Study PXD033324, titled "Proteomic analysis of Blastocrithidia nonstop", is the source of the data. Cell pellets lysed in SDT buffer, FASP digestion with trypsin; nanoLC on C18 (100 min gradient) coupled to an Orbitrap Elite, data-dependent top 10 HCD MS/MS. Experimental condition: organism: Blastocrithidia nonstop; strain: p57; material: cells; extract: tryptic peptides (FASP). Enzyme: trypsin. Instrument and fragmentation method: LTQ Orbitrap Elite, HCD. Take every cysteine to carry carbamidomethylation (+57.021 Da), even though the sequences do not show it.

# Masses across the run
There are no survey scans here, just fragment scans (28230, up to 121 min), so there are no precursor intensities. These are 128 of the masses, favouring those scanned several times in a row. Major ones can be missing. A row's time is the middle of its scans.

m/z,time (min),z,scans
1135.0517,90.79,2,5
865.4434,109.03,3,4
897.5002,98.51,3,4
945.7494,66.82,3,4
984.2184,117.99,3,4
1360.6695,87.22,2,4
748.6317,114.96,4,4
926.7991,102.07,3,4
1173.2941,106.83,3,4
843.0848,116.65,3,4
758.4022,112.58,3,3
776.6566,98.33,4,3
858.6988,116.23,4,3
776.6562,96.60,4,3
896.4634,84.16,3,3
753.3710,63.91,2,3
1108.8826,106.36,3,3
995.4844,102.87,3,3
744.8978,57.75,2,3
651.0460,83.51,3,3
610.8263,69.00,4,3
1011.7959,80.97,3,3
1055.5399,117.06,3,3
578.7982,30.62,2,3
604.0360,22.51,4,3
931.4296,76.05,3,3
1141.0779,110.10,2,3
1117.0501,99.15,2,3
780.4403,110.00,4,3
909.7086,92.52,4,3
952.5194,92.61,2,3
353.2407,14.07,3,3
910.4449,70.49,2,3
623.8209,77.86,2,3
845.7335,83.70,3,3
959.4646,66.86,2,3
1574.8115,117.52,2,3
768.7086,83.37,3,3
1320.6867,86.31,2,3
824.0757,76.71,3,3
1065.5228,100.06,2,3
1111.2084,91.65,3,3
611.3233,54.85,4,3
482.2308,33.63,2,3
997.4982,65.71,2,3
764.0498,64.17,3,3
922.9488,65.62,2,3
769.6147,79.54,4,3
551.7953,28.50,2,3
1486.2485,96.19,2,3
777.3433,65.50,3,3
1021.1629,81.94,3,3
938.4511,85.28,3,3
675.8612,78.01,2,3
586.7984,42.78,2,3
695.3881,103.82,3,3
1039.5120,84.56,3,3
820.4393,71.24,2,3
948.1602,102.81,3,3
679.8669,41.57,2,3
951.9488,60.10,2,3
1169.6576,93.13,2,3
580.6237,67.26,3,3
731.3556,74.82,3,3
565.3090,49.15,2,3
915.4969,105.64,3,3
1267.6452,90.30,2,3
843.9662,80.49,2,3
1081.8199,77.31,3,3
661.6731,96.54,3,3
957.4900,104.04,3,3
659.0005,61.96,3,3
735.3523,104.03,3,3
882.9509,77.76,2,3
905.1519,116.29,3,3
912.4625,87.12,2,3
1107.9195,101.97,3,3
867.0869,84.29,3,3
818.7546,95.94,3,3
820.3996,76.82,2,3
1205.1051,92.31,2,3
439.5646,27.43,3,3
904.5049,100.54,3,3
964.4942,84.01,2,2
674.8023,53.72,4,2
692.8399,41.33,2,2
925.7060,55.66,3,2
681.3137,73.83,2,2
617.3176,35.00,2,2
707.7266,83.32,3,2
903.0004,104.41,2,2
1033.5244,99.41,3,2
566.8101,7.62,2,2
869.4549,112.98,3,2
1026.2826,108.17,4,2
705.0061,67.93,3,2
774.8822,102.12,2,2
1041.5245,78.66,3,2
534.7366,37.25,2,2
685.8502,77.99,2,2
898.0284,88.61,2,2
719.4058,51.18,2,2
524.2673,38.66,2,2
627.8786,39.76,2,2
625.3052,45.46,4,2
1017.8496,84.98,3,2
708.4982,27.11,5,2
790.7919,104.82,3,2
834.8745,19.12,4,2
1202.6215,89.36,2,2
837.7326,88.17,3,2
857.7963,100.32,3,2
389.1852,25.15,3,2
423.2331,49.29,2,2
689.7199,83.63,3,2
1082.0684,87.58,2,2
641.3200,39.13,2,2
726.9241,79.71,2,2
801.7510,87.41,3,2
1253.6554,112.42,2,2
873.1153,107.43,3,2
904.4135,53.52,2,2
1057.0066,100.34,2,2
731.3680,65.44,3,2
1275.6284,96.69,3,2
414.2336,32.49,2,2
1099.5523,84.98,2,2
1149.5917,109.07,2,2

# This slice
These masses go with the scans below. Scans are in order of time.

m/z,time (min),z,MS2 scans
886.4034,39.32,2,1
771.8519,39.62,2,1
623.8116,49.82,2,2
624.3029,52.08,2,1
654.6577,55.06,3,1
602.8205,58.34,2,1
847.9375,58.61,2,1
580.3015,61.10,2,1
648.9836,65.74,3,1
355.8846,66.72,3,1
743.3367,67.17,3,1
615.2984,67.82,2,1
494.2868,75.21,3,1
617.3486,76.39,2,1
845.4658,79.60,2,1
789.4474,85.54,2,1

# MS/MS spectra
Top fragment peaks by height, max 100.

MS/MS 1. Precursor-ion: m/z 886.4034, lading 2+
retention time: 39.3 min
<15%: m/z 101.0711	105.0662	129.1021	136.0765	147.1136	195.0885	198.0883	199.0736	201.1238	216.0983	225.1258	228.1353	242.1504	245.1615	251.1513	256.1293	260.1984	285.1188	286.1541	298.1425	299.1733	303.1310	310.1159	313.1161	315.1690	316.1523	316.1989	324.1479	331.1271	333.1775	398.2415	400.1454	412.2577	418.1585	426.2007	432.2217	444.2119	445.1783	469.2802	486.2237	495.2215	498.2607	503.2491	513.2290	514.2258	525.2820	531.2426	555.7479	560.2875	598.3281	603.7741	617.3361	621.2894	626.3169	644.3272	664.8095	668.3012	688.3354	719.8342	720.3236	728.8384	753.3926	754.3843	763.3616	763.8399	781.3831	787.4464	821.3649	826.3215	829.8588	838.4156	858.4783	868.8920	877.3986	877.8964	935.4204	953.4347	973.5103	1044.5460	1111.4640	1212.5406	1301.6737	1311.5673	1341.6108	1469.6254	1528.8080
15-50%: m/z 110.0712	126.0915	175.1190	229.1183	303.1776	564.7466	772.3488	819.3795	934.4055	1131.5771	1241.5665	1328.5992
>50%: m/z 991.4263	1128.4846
Annotation: Imm-Q = 101.0711; Imm-H = 110.0712; y1 = 175.1190; internal HG = 195.0885; internal SQ-H2O = 198.0883; a2 = 201.1238; internal SQ = 216.0983; b2 = 229.1183; internal LH = 251.1513; internal SQS-H2O = 285.1188; y2-NH3 = 286.1541; b3-H2O = 298.1425; internal SQS = 303.1310; y2 = 303.1776; internal HGD = 310.1159; internal DSQ-H2O = 313.1161; b3 = 316.1523; internal DSQ = 331.1271; internal DSQS = 418.1585; b4-H2O = 426.2007; y3 = 432.2217; b4 = 444.2119; a5 = 503.2491; b5-H2O = 513.2290; internal QQEQ = 514.2258; b5 = 531.2426; y9-H2O 2+ = 555.7479; y4 = 560.2875; y9 2+ = 564.7466; y10 2+ = 621.2894; b6-H2O = 626.3169; b6 = 644.3272; y11 2+ = 664.8095; y5 = 688.3354; y12-H2O 2+ = 719.8342; y12-NH3 2+ = 720.3236; y12 2+ = 728.8384; a7 = 753.3926; y13-NH3 2+ = 763.8399; y13 2+ = 772.3488; b7 = 781.3831; y6 = 819.3795; y14 2+ = 829.8588; b8 = 838.4156; precursor-H2O 2+ = 877.3986; precursor-NH3 2+ = 877.8964; y7 = 934.4055; b9-H2O = 935.4204; b9 = 953.4347; y8 = 991.4263; y9-NH3 = 1111.4640; y9 = 1128.4846; b11 = 1212.5406; y10 = 1241.5665; y11-NH3 = 1311.5673; y11 = 1328.5992; b13 = 1469.6254
Likeliest peptide: LDSQSLHGDMQQEQR
Confidence: 99%
Other contenders: none found

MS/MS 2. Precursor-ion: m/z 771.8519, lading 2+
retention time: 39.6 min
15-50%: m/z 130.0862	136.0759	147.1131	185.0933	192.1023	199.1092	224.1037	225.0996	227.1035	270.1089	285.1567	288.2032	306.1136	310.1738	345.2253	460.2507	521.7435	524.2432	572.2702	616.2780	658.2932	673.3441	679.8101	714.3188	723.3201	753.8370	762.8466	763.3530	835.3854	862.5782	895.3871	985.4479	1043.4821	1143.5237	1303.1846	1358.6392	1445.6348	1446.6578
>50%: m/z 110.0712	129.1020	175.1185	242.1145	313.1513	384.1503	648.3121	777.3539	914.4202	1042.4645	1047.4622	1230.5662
Annotation: Imm-H = 110.0712; y1 = 175.1185; b2 = 185.0933; b3-H2O = 224.1037; b3 = 242.1145; a4 = 285.1567; y2 = 288.2032; b4 = 313.1513; y9 2+ = 521.7435; y10 2+ = 572.2702; y5 = 648.3121; y13 2+ = 679.8101; y14-H2O 2+ = 714.3188; y14 2+ = 723.3201; precursor-H2O 2+ = 762.8466; precursor-NH3 2+ = 763.3530; y6 = 777.3539; b10 = 895.3871; y7 = 914.4202; y8 = 985.4479; y9 = 1042.4645; y10 = 1143.5237; y11 = 1230.5662; y14 = 1445.6348
Likeliest peptide: PSGASTGAHEACELR
Confidence: 99%
Other contenders: none found

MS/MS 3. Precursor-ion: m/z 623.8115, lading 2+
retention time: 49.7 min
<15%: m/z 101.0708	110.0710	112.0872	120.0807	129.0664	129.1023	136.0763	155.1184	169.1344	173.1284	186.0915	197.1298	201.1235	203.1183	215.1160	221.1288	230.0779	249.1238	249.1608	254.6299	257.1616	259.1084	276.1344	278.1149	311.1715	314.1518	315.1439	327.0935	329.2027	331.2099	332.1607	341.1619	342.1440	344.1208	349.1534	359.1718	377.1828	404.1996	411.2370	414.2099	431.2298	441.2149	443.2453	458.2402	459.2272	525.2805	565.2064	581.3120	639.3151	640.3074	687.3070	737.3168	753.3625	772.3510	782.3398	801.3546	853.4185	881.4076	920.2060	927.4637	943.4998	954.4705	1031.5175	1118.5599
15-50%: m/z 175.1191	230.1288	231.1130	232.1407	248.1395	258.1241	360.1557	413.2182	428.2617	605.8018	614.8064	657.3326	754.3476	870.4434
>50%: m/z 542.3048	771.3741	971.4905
Annotation: a1 = 101.0708; Imm-R-NH3 = 112.0872; Imm-F = 120.0807; internal PV-CO = 169.1344; internal TV-CO = 173.1284; y1 = 175.1191; internal PV = 197.1298; internal TV = 201.1235; y2-NH3 = 215.1160; internal FT-CO = 221.1288; internal ND = 230.0779; internal FT-H2O = 231.1130; y2 = 232.1407; a2 = 248.1395; internal FT = 249.1238; b2-H2O = 258.1241; b2-NH3 = 259.1084; b2 = 276.1344; internal NPV = 311.1715; y3 = 331.2099; internal NDN = 344.1208; b3-H2O = 359.1718; b3-NH3 = 360.1557; b3 = 377.1828; y4-NH3 = 411.2370; y4 = 428.2617; b4-H2O = 458.2402; b4-NH3 = 459.2272; y5-NH3 = 525.2805; y5 = 542.3048; precursor-H2O 2+ = 614.8064; y6-H2O = 639.3151; y6-NH3 = 640.3074; y6 = 657.3326; b6-H2O = 687.3070; y7-H2O = 753.3625; y7-NH3 = 754.3476; y7 = 771.3741; b7-H2O = 801.3546; y8-NH3 = 853.4185; y8 = 870.4434; y9-NH3 = 954.4705; y9 = 971.4905; y10 = 1118.5599
Likeliest peptide: QFTVNDNPVGR
Confidence: 99%
Other contenders: none found

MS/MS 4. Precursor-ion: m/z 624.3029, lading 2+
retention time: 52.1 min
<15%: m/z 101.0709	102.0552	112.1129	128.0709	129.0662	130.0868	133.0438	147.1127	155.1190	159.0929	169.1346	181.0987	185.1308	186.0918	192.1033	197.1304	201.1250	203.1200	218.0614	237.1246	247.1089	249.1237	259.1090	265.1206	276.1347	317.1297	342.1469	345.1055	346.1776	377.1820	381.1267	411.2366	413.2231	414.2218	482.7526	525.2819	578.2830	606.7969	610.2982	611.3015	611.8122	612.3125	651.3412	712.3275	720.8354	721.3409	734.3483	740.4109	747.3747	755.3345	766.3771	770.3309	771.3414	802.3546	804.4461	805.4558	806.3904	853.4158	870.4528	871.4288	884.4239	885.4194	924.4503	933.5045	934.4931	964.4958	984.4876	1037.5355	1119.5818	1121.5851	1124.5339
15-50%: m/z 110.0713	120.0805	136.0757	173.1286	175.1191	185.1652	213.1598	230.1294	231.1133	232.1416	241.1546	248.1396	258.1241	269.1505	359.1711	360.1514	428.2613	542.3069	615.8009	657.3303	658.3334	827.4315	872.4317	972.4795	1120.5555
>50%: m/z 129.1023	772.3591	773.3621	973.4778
Against scan 3, the neutral mass is about 0.98 Da heavier. Recurring here: that scan's b2, b3, y1, y2, y4, y5 and y6. Shifted by that mass: scan 3's y7 to 772.3591, y8 to 871.4288, y9 to 972.4795.
Annotation: a1 = 101.0709; Imm-F = 120.0805; y1 = 175.1191; y2 = 232.1416; a2 = 248.1396; b2-H2O = 258.1241; b2-NH3 = 259.1090; b2 = 276.1347; internal N[Deamidated]DN = 345.1055; b3-H2O = 359.1711; b3-NH3 = 360.1514; b3 = 377.1820; y4-NH3 = 411.2366; y4 = 428.2613; y5-NH3 = 525.2819; y5 = 542.3069; y6 = 657.3303; y7-NH3 = 755.3345; y7 = 772.3591; y8-H2O = 853.4158; y8 = 871.4288; y9 = 972.4795
Likeliest peptide: QFTVN[Deamidated]DNPVGR
Confidence: 99%
Other contenders: none found

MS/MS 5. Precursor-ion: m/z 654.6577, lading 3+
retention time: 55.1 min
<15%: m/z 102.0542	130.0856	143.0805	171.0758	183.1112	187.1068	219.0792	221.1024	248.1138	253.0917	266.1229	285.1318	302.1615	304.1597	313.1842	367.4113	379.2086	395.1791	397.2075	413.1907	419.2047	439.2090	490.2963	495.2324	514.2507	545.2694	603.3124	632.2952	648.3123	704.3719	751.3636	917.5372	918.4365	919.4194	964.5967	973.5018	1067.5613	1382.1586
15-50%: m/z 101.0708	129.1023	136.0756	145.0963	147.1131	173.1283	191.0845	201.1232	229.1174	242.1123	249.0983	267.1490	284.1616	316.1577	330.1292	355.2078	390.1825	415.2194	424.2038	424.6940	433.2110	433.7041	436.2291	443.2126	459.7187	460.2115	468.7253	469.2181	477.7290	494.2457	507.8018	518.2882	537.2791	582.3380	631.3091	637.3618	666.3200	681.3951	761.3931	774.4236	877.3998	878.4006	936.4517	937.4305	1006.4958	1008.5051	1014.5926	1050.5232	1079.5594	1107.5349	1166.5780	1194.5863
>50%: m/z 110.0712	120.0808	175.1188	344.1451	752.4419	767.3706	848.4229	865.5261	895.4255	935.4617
Annotation: a1 = 101.0708; Imm-E = 102.0542; Imm-H = 110.0712; Imm-F = 120.0808; y1 = 175.1188; b2-H2O = 248.1138; b2-NH3 = 249.0983; b2 = 266.1229; internal HF = 285.1318; internal ALQ = 313.1842; b5-H2O 2+ = 316.1577; y3 = 379.2086; b6-NH3 2+ = 390.1825; b3-H2O = 395.1791; b3 = 413.1907; y4-NH3 = 419.2047; b7-H2O 2+ = 433.2110; b7-NH3 2+ = 433.7041; y4 = 436.2291; y8-H2O 2+ = 439.2090; b8-H2O 2+ = 468.7253; b8-NH3 2+ = 469.2181; b8 2+ = 477.7290; b4-H2O = 494.2457; b4-NH3 = 495.2324; y5 = 537.2791; b5-H2O = 631.3091; b5-NH3 = 632.2952; y6-H2O = 648.3123; y6 = 666.3200; y7 = 767.3706; y8-H2O = 877.3998; y8-NH3 = 878.4006; y8 = 895.4255; b8-H2O = 936.4517; b8-NH3 = 937.4305; y9 = 1008.5051; b9-NH3 = 1050.5232; b9 = 1067.5613; y10 = 1079.5594; y11 = 1166.5780
Likeliest peptide: QHFVHFSALQTETGGFR
Confidence: 99%
Other contenders: none found

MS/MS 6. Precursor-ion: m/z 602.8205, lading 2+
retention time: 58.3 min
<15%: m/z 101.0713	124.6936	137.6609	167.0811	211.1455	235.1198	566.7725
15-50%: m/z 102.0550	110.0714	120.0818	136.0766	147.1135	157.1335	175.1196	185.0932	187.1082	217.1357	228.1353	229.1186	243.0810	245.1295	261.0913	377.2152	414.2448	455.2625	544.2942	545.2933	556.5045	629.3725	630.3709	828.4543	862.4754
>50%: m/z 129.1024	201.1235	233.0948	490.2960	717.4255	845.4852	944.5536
Annotation: Imm-Q = 101.0713; a1 = 102.0550; y1 = 175.1196; internal VQ = 228.1353; a2 = 233.0948; b2-H2O = 243.0810; b2 = 261.0913; y3 = 377.2152; y7-H2O 2+ = 414.2448; internal VQNI = 455.2625; y4 = 490.2960; y6 = 717.4255; y7-NH3 = 828.4543; y7 = 845.4852; y8 = 944.5536
Likeliest peptide: EMVQNIITTR
Confidence: 99%
Other contenders: none found

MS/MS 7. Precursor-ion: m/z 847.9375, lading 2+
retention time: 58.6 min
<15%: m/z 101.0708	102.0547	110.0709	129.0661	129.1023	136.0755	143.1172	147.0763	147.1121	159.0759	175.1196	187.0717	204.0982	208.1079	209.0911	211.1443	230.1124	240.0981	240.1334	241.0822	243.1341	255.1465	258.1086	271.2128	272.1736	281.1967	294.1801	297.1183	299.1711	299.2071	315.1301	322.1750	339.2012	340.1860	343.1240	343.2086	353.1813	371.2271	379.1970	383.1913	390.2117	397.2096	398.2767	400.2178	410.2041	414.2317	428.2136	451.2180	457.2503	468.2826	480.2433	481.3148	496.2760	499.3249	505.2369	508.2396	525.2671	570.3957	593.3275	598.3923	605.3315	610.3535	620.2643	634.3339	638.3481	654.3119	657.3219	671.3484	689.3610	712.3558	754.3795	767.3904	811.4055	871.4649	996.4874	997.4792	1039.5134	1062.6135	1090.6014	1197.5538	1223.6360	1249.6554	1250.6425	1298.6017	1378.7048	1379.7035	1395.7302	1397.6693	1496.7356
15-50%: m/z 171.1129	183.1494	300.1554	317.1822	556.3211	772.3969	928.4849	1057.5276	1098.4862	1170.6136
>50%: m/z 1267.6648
Annotation: Imm-Q = 101.0708; Imm-E = 102.0547; a2 = 143.1172; internal GE-CO = 159.0759; b2 = 171.1129; y1 = 175.1196; internal PI-CO = 183.1494; internal GE = 187.0717; internal PI = 211.1443; internal EQ-CO = 230.1124; internal EQ-H2O = 240.0981; internal IE = 243.1341; y2-NH3 = 255.1465; internal EQ = 258.1086; y2 = 272.1736; internal GEQ-H2O = 297.1183; b3 = 300.1554; internal GEQ = 315.1301; internal PIE-H2O = 322.1750; internal QPI = 339.2012; internal PIE = 340.1860; y3 = 343.2086; internal PIEG = 397.2096; a4 = 400.2178; b4-H2O = 410.2041; b4 = 428.2136; y4 = 457.2503; internal PIEGV = 496.2760; b5-NH3 = 508.2396; b5 = 525.2671; y5 = 556.3211; a6 = 610.3535; y12 2+ = 634.3339; b6 = 638.3481; y6 = 671.3484; y13-H2O 2+ = 689.3610; y7-H2O = 754.3795; b7 = 767.3904; y7 = 772.3969; y8 = 871.4649; y9 = 928.4849; y10-H2O = 1039.5134; y10 = 1057.5276; y11 = 1170.6136; y12-H2O = 1249.6554; y12-NH3 = 1250.6425; y12 = 1267.6648; y13-NH3 = 1378.7048; y13-NH3 13C = 1379.7035; y13 = 1395.7302
Likeliest peptide: LGEQPIEGVTDVNAPR
Confidence: 99%
Other contenders: none found

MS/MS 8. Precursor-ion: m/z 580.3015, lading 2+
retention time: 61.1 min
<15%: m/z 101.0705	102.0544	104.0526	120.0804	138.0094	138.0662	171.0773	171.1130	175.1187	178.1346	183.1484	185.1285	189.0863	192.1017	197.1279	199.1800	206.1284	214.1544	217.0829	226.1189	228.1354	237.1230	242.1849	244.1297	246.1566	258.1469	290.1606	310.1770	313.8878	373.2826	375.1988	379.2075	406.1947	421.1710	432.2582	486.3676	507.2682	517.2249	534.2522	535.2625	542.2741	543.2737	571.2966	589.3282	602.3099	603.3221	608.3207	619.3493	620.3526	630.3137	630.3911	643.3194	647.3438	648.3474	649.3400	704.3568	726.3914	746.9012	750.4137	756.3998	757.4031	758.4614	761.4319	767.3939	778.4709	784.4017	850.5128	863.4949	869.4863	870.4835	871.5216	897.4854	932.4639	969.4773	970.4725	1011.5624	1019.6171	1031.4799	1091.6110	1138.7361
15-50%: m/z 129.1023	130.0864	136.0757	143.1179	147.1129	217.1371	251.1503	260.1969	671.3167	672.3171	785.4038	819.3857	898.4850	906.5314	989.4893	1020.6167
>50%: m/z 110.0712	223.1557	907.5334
Annotation: Imm-E = 102.0544; a2 = 143.1179; b2 = 171.1130; y1 = 175.1187; b3 = 228.1354; y2 = 246.1566; y3 = 375.1988; y10-NH3 2+ = 543.2737; precursor-H2O 2+ = 571.2966; y5 = 589.3282; b7 = 672.3171; y6 = 704.3568; b8-H2O = 767.3939; b8 = 785.4038; y7 = 819.3857; y8 = 932.4639; y9 = 989.4893
Likeliest peptide: GLGLDDTLEAR
Confidence: 99%
Other contenders: none found
Apparently also in the isolation window: HLGAYELLLK/2 at m/z 578.84, with y1 = 147.1129; b2 = 251.1503; y2 = 260.1969; y3 = 373.2826; b4 = 379.2075; y4 = 486.3676; b5 = 542.2741; b6 = 671.3167; y6 = 778.4709; b7 = 784.4017; b8 = 897.4854; y8 = 906.5314; y9 = 1019.6171

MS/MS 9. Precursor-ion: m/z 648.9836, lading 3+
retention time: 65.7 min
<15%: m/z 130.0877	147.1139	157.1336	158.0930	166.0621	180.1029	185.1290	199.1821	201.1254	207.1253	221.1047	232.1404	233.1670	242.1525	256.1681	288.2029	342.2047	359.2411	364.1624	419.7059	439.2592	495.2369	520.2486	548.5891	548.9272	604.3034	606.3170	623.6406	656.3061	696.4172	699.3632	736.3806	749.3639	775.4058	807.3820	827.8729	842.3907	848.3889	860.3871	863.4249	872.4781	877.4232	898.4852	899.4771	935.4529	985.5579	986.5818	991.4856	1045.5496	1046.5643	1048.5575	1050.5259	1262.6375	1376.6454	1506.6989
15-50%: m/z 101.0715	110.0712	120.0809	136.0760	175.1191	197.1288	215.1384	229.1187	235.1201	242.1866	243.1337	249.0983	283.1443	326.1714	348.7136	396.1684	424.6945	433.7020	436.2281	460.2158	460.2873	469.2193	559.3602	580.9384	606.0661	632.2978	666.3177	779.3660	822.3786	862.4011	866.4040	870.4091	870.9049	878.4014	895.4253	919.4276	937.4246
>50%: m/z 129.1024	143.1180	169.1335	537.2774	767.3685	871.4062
Against scan 5, the neutral mass is about 17.02 Da lighter. Shared peaks include that scan's y1, y4, y5, y6, y7 and y8. Moved by the same mass, divided by the ion's charge: scan 5's b2 to 249.0983, b3 to 396.1684, b8 2+ to 469.2193, b9 to 1050.5259.
Annotation: Imm-Q = 101.0715; Imm-H = 110.0712; Imm-F = 120.0809; y1-NH3 = 158.0930; y1 = 175.1191; a2 = 221.1047; b2 = 249.0983; b3 = 396.1684; b7-H2O 2+ = 424.6945; b7 2+ = 433.7020; y4 = 436.2281; b8-H2O 2+ = 460.2158; b8 2+ = 469.2193; b4 = 495.2369; y5-NH3 = 520.2486; y5 = 537.2774; a5 = 604.3034; b5 = 632.2978; y6 = 666.3177; y7-H2O = 749.3639; y7 = 767.3685; y14 2+ = 775.4058; b6 = 779.3660; b7-H2O = 848.3889; b7 = 866.4040; y8-H2O = 877.4232; y8-NH3 = 878.4014; y8 = 895.4253; b8-H2O = 919.4276; b8 = 937.4246; y9-NH3 = 991.4856; b9 = 1050.5259
Likeliest peptide: [Gln->pyro-Glu]-QHFVHFSALQTETGGFR
Confidence: 99%
Other contenders: none found

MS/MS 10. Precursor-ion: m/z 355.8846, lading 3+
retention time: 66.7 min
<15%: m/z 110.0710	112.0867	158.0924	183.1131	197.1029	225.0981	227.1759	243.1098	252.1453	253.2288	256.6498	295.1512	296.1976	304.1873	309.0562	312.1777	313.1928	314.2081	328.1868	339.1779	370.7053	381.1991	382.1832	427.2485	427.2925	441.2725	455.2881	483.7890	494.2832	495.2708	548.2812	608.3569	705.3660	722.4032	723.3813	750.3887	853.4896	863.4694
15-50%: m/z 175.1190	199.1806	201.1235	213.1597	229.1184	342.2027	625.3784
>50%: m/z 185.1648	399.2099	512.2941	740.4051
Annotation: Imm-H = 110.0710; Imm-R-NH3 = 112.0867; y1-NH3 = 158.0924; y1 = 175.1190; internal LS-H2O = 183.1131; a2 = 185.1648; internal SH-CO = 197.1029; internal LL-CO = 199.1806; internal LS = 201.1235; b2 = 213.1597; internal SH = 225.0981; internal LL = 227.1759; internal LD = 229.1184; y4 2+ = 256.6498; y2-NH3 = 295.1512; internal LLS-H2O = 296.1976; y5-H2O 2+ = 304.1873; y2 = 312.1777; y5 2+ = 313.1928; internal LLS = 314.2081; internal LLD = 342.2027; y6 2+ = 370.7053; y3-H2O = 381.1991; y3-NH3 = 382.1832; y3 = 399.2099; y7 2+ = 427.2485; b4 = 441.2725; internal LLDL = 455.2881; y8 2+ = 483.7890; y4-H2O = 494.2832; y4-NH3 = 495.2708; y4 = 512.2941; y5-NH3 = 608.3569; y5 = 625.3784; y6-NH3 = 723.3813; y6 = 740.4051; y7 = 853.4896
Likeliest peptide: VLLDLLSHR
Confidence: 99%
Other contenders: none found

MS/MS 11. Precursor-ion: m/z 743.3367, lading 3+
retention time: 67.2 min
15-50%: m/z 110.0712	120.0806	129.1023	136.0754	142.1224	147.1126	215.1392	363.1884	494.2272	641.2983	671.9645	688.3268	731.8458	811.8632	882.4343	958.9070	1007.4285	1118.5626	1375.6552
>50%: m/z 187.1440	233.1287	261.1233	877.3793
Annotation: Imm-H = 110.0712; Imm-F = 120.0806; y1-H2O = 129.1023; Imm-Y = 136.0754; y1 = 147.1126; a2 = 187.1440; b2 = 215.1392; internal PY-CO = 233.1287; internal PY = 261.1233; y3 = 363.1884; y4 = 494.2272; y5 = 641.2983; y16 3+ = 671.9645; y11 2+ = 688.3268; y12 2+ = 731.8458; y13 2+ = 811.8632; y14 2+ = 877.3793; y7 = 882.4343; y15 2+ = 958.9070; y16 2+ = 1007.4285; y9 = 1118.5626; y11 = 1375.6552
Likeliest peptide: ITPYMCSPCHVQLFMSEK
Confidence: 99%
Other contenders: none found

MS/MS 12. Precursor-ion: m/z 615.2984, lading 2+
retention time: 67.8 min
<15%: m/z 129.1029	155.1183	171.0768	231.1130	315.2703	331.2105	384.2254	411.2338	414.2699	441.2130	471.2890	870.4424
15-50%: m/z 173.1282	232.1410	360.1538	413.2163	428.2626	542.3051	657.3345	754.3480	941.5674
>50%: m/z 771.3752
Compared with scan 3, the neutral mass is about 17.03 Da lighter. The peaks in common include scan 3's y2, y3, y4, y5, y6, y7 and y8. Shifted by that mass: that scan's b3 to 360.1538.
Annotation: a2 = 231.1130; y2 = 232.1410; y3 = 331.2105; b3 = 360.1538; y4-NH3 = 411.2338; y4 = 428.2626; b4-H2O = 441.2130; y5 = 542.3051; y6 = 657.3345; y7-NH3 = 754.3480; y7 = 771.3752; y8 = 870.4424
Likeliest peptide: [Gln->pyro-Glu]-QFTVNDNPVGR
Confidence: 99%
Other contenders: none found

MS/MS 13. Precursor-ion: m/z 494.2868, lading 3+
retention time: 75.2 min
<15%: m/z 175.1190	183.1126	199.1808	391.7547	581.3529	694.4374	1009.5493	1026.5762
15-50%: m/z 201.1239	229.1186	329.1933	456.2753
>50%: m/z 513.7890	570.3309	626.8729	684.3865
Annotation: y1 = 175.1190; a2 = 201.1239; b2 = 229.1186; y3 = 329.1933; y7 2+ = 391.7547; y8 2+ = 456.2753; y9 2+ = 513.7890; y10 2+ = 570.3309; y5-NH3 = 581.3529; y11 2+ = 626.8729; y12 2+ = 684.3865; y6-NH3 = 694.4374; y9-NH3 = 1009.5493; y9 = 1026.5762
Likeliest peptide: LDLIDEAILRPGR
Confidence: 35%
Other contenders: IDILDEALLRPGR (prob. 30%); IDLIDEAILRPGR (prob. 30%)
These differ only by I and L, which have the same mass.

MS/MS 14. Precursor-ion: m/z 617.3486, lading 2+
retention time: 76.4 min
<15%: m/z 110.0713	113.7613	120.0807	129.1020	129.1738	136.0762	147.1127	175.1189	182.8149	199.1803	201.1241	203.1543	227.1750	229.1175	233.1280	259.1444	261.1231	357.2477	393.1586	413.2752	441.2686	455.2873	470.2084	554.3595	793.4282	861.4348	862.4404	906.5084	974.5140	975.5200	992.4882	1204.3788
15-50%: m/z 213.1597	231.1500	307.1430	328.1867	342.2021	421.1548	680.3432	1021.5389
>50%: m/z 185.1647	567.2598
Annotation: y1-H2O = 129.1020; Imm-Y = 136.0762; y1 = 147.1127; a2 = 185.1647; internal LI-CO = 199.1803; internal ID-CO = 201.1241; b2 = 213.1597; internal LI = 227.1750; internal ID = 229.1175; internal PY-CO = 233.1280; internal PY = 261.1231; y2 = 307.1430; b3 = 328.1867; internal IDL = 342.2021; a4 = 413.2752; internal PYC = 421.1548; b4 = 441.2686; internal IDLI = 455.2873; y3 = 470.2084; b5 = 554.3595; y4 = 567.2598; y5 = 680.3432; y6 = 793.4282; y7 = 906.5084; y8 = 1021.5389
Likeliest peptide: VIDLILPYCK
Confidence: 99%
Other contenders: none found

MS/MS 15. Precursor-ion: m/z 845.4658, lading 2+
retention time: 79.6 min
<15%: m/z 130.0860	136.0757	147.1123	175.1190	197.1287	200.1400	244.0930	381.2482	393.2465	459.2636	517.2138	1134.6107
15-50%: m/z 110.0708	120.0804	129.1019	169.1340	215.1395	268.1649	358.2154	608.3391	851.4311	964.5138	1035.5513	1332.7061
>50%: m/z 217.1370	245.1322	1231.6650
Annotation: Imm-F = 120.0804; y1-H2O = 129.1019; y1-NH3 = 130.0860; y1 = 147.1123; internal PV-CO = 169.1340; internal PV = 197.1287; internal LT = 215.1395; a2 = 217.1370; internal NE = 244.0930; b2 = 245.1322; internal PVA = 268.1649; b3 = 358.2154; internal PVAI = 381.2482; y3 = 393.2465; b4 = 459.2636; y6 = 608.3391; y8 = 851.4311; y9 = 964.5138; y10 = 1035.5513; y11 = 1134.6107; y12 = 1231.6650; y13 = 1332.7061
Likeliest peptide: LMLTPVAINEGASFVK
Confidence: 99%
Other contenders: none found

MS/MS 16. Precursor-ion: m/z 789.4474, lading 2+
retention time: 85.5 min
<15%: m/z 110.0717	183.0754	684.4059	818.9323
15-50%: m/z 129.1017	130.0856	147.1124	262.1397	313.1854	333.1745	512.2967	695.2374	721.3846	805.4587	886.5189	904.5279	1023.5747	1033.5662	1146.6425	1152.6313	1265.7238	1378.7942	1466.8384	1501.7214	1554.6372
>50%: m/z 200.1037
Annotation: Imm-H = 110.0717; y1-H2O = 129.1017; y1-NH3 = 130.0856; y1 = 147.1124; b2-NH3 = 183.0754; b2 = 200.1037; y2 = 262.1397; b3 = 313.1854; y3 = 333.1745; y9 2+ = 512.2967; b7 = 805.4587; y8 = 886.5189; b8 = 904.5279; y9 = 1023.5747; b9 = 1033.5662; b10 = 1146.6425; y10 = 1152.6313; y11 = 1265.7238; y12 = 1378.7942
Likeliest peptide: AQLLEHLVELVADK
Confidence: 99%
Other contenders: none found

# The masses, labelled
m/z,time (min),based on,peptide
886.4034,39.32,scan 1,LDSQSLHGDMQQEQR
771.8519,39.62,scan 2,PSGASTGAHEACELR
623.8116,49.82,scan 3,QFTVNDNPVGR
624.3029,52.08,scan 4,QFTVN[Deamidated]DNPVGR
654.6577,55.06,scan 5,QHFVHFSALQTETGGFR
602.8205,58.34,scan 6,EMVQNIITTR
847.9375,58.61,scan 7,LGEQPIEGVTDVNAPR
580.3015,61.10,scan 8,GLGLDDTLEAR
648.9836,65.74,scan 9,[Gln->pyro-Glu]-QHFVHFSALQTETGGFR
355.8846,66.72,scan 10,VLLDLLSHR
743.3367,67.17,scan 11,ITPYMCSPCHVQLFMSEK
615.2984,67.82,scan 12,[Gln->pyro-Glu]-QFTVNDNPVGR
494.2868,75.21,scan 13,LDLIDEAILRPGR (I or L uncertain)
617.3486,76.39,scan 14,VIDLILPYCK
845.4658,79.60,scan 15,LMLTPVAINEGASFVK
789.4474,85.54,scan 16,AQLLEHLVELVADK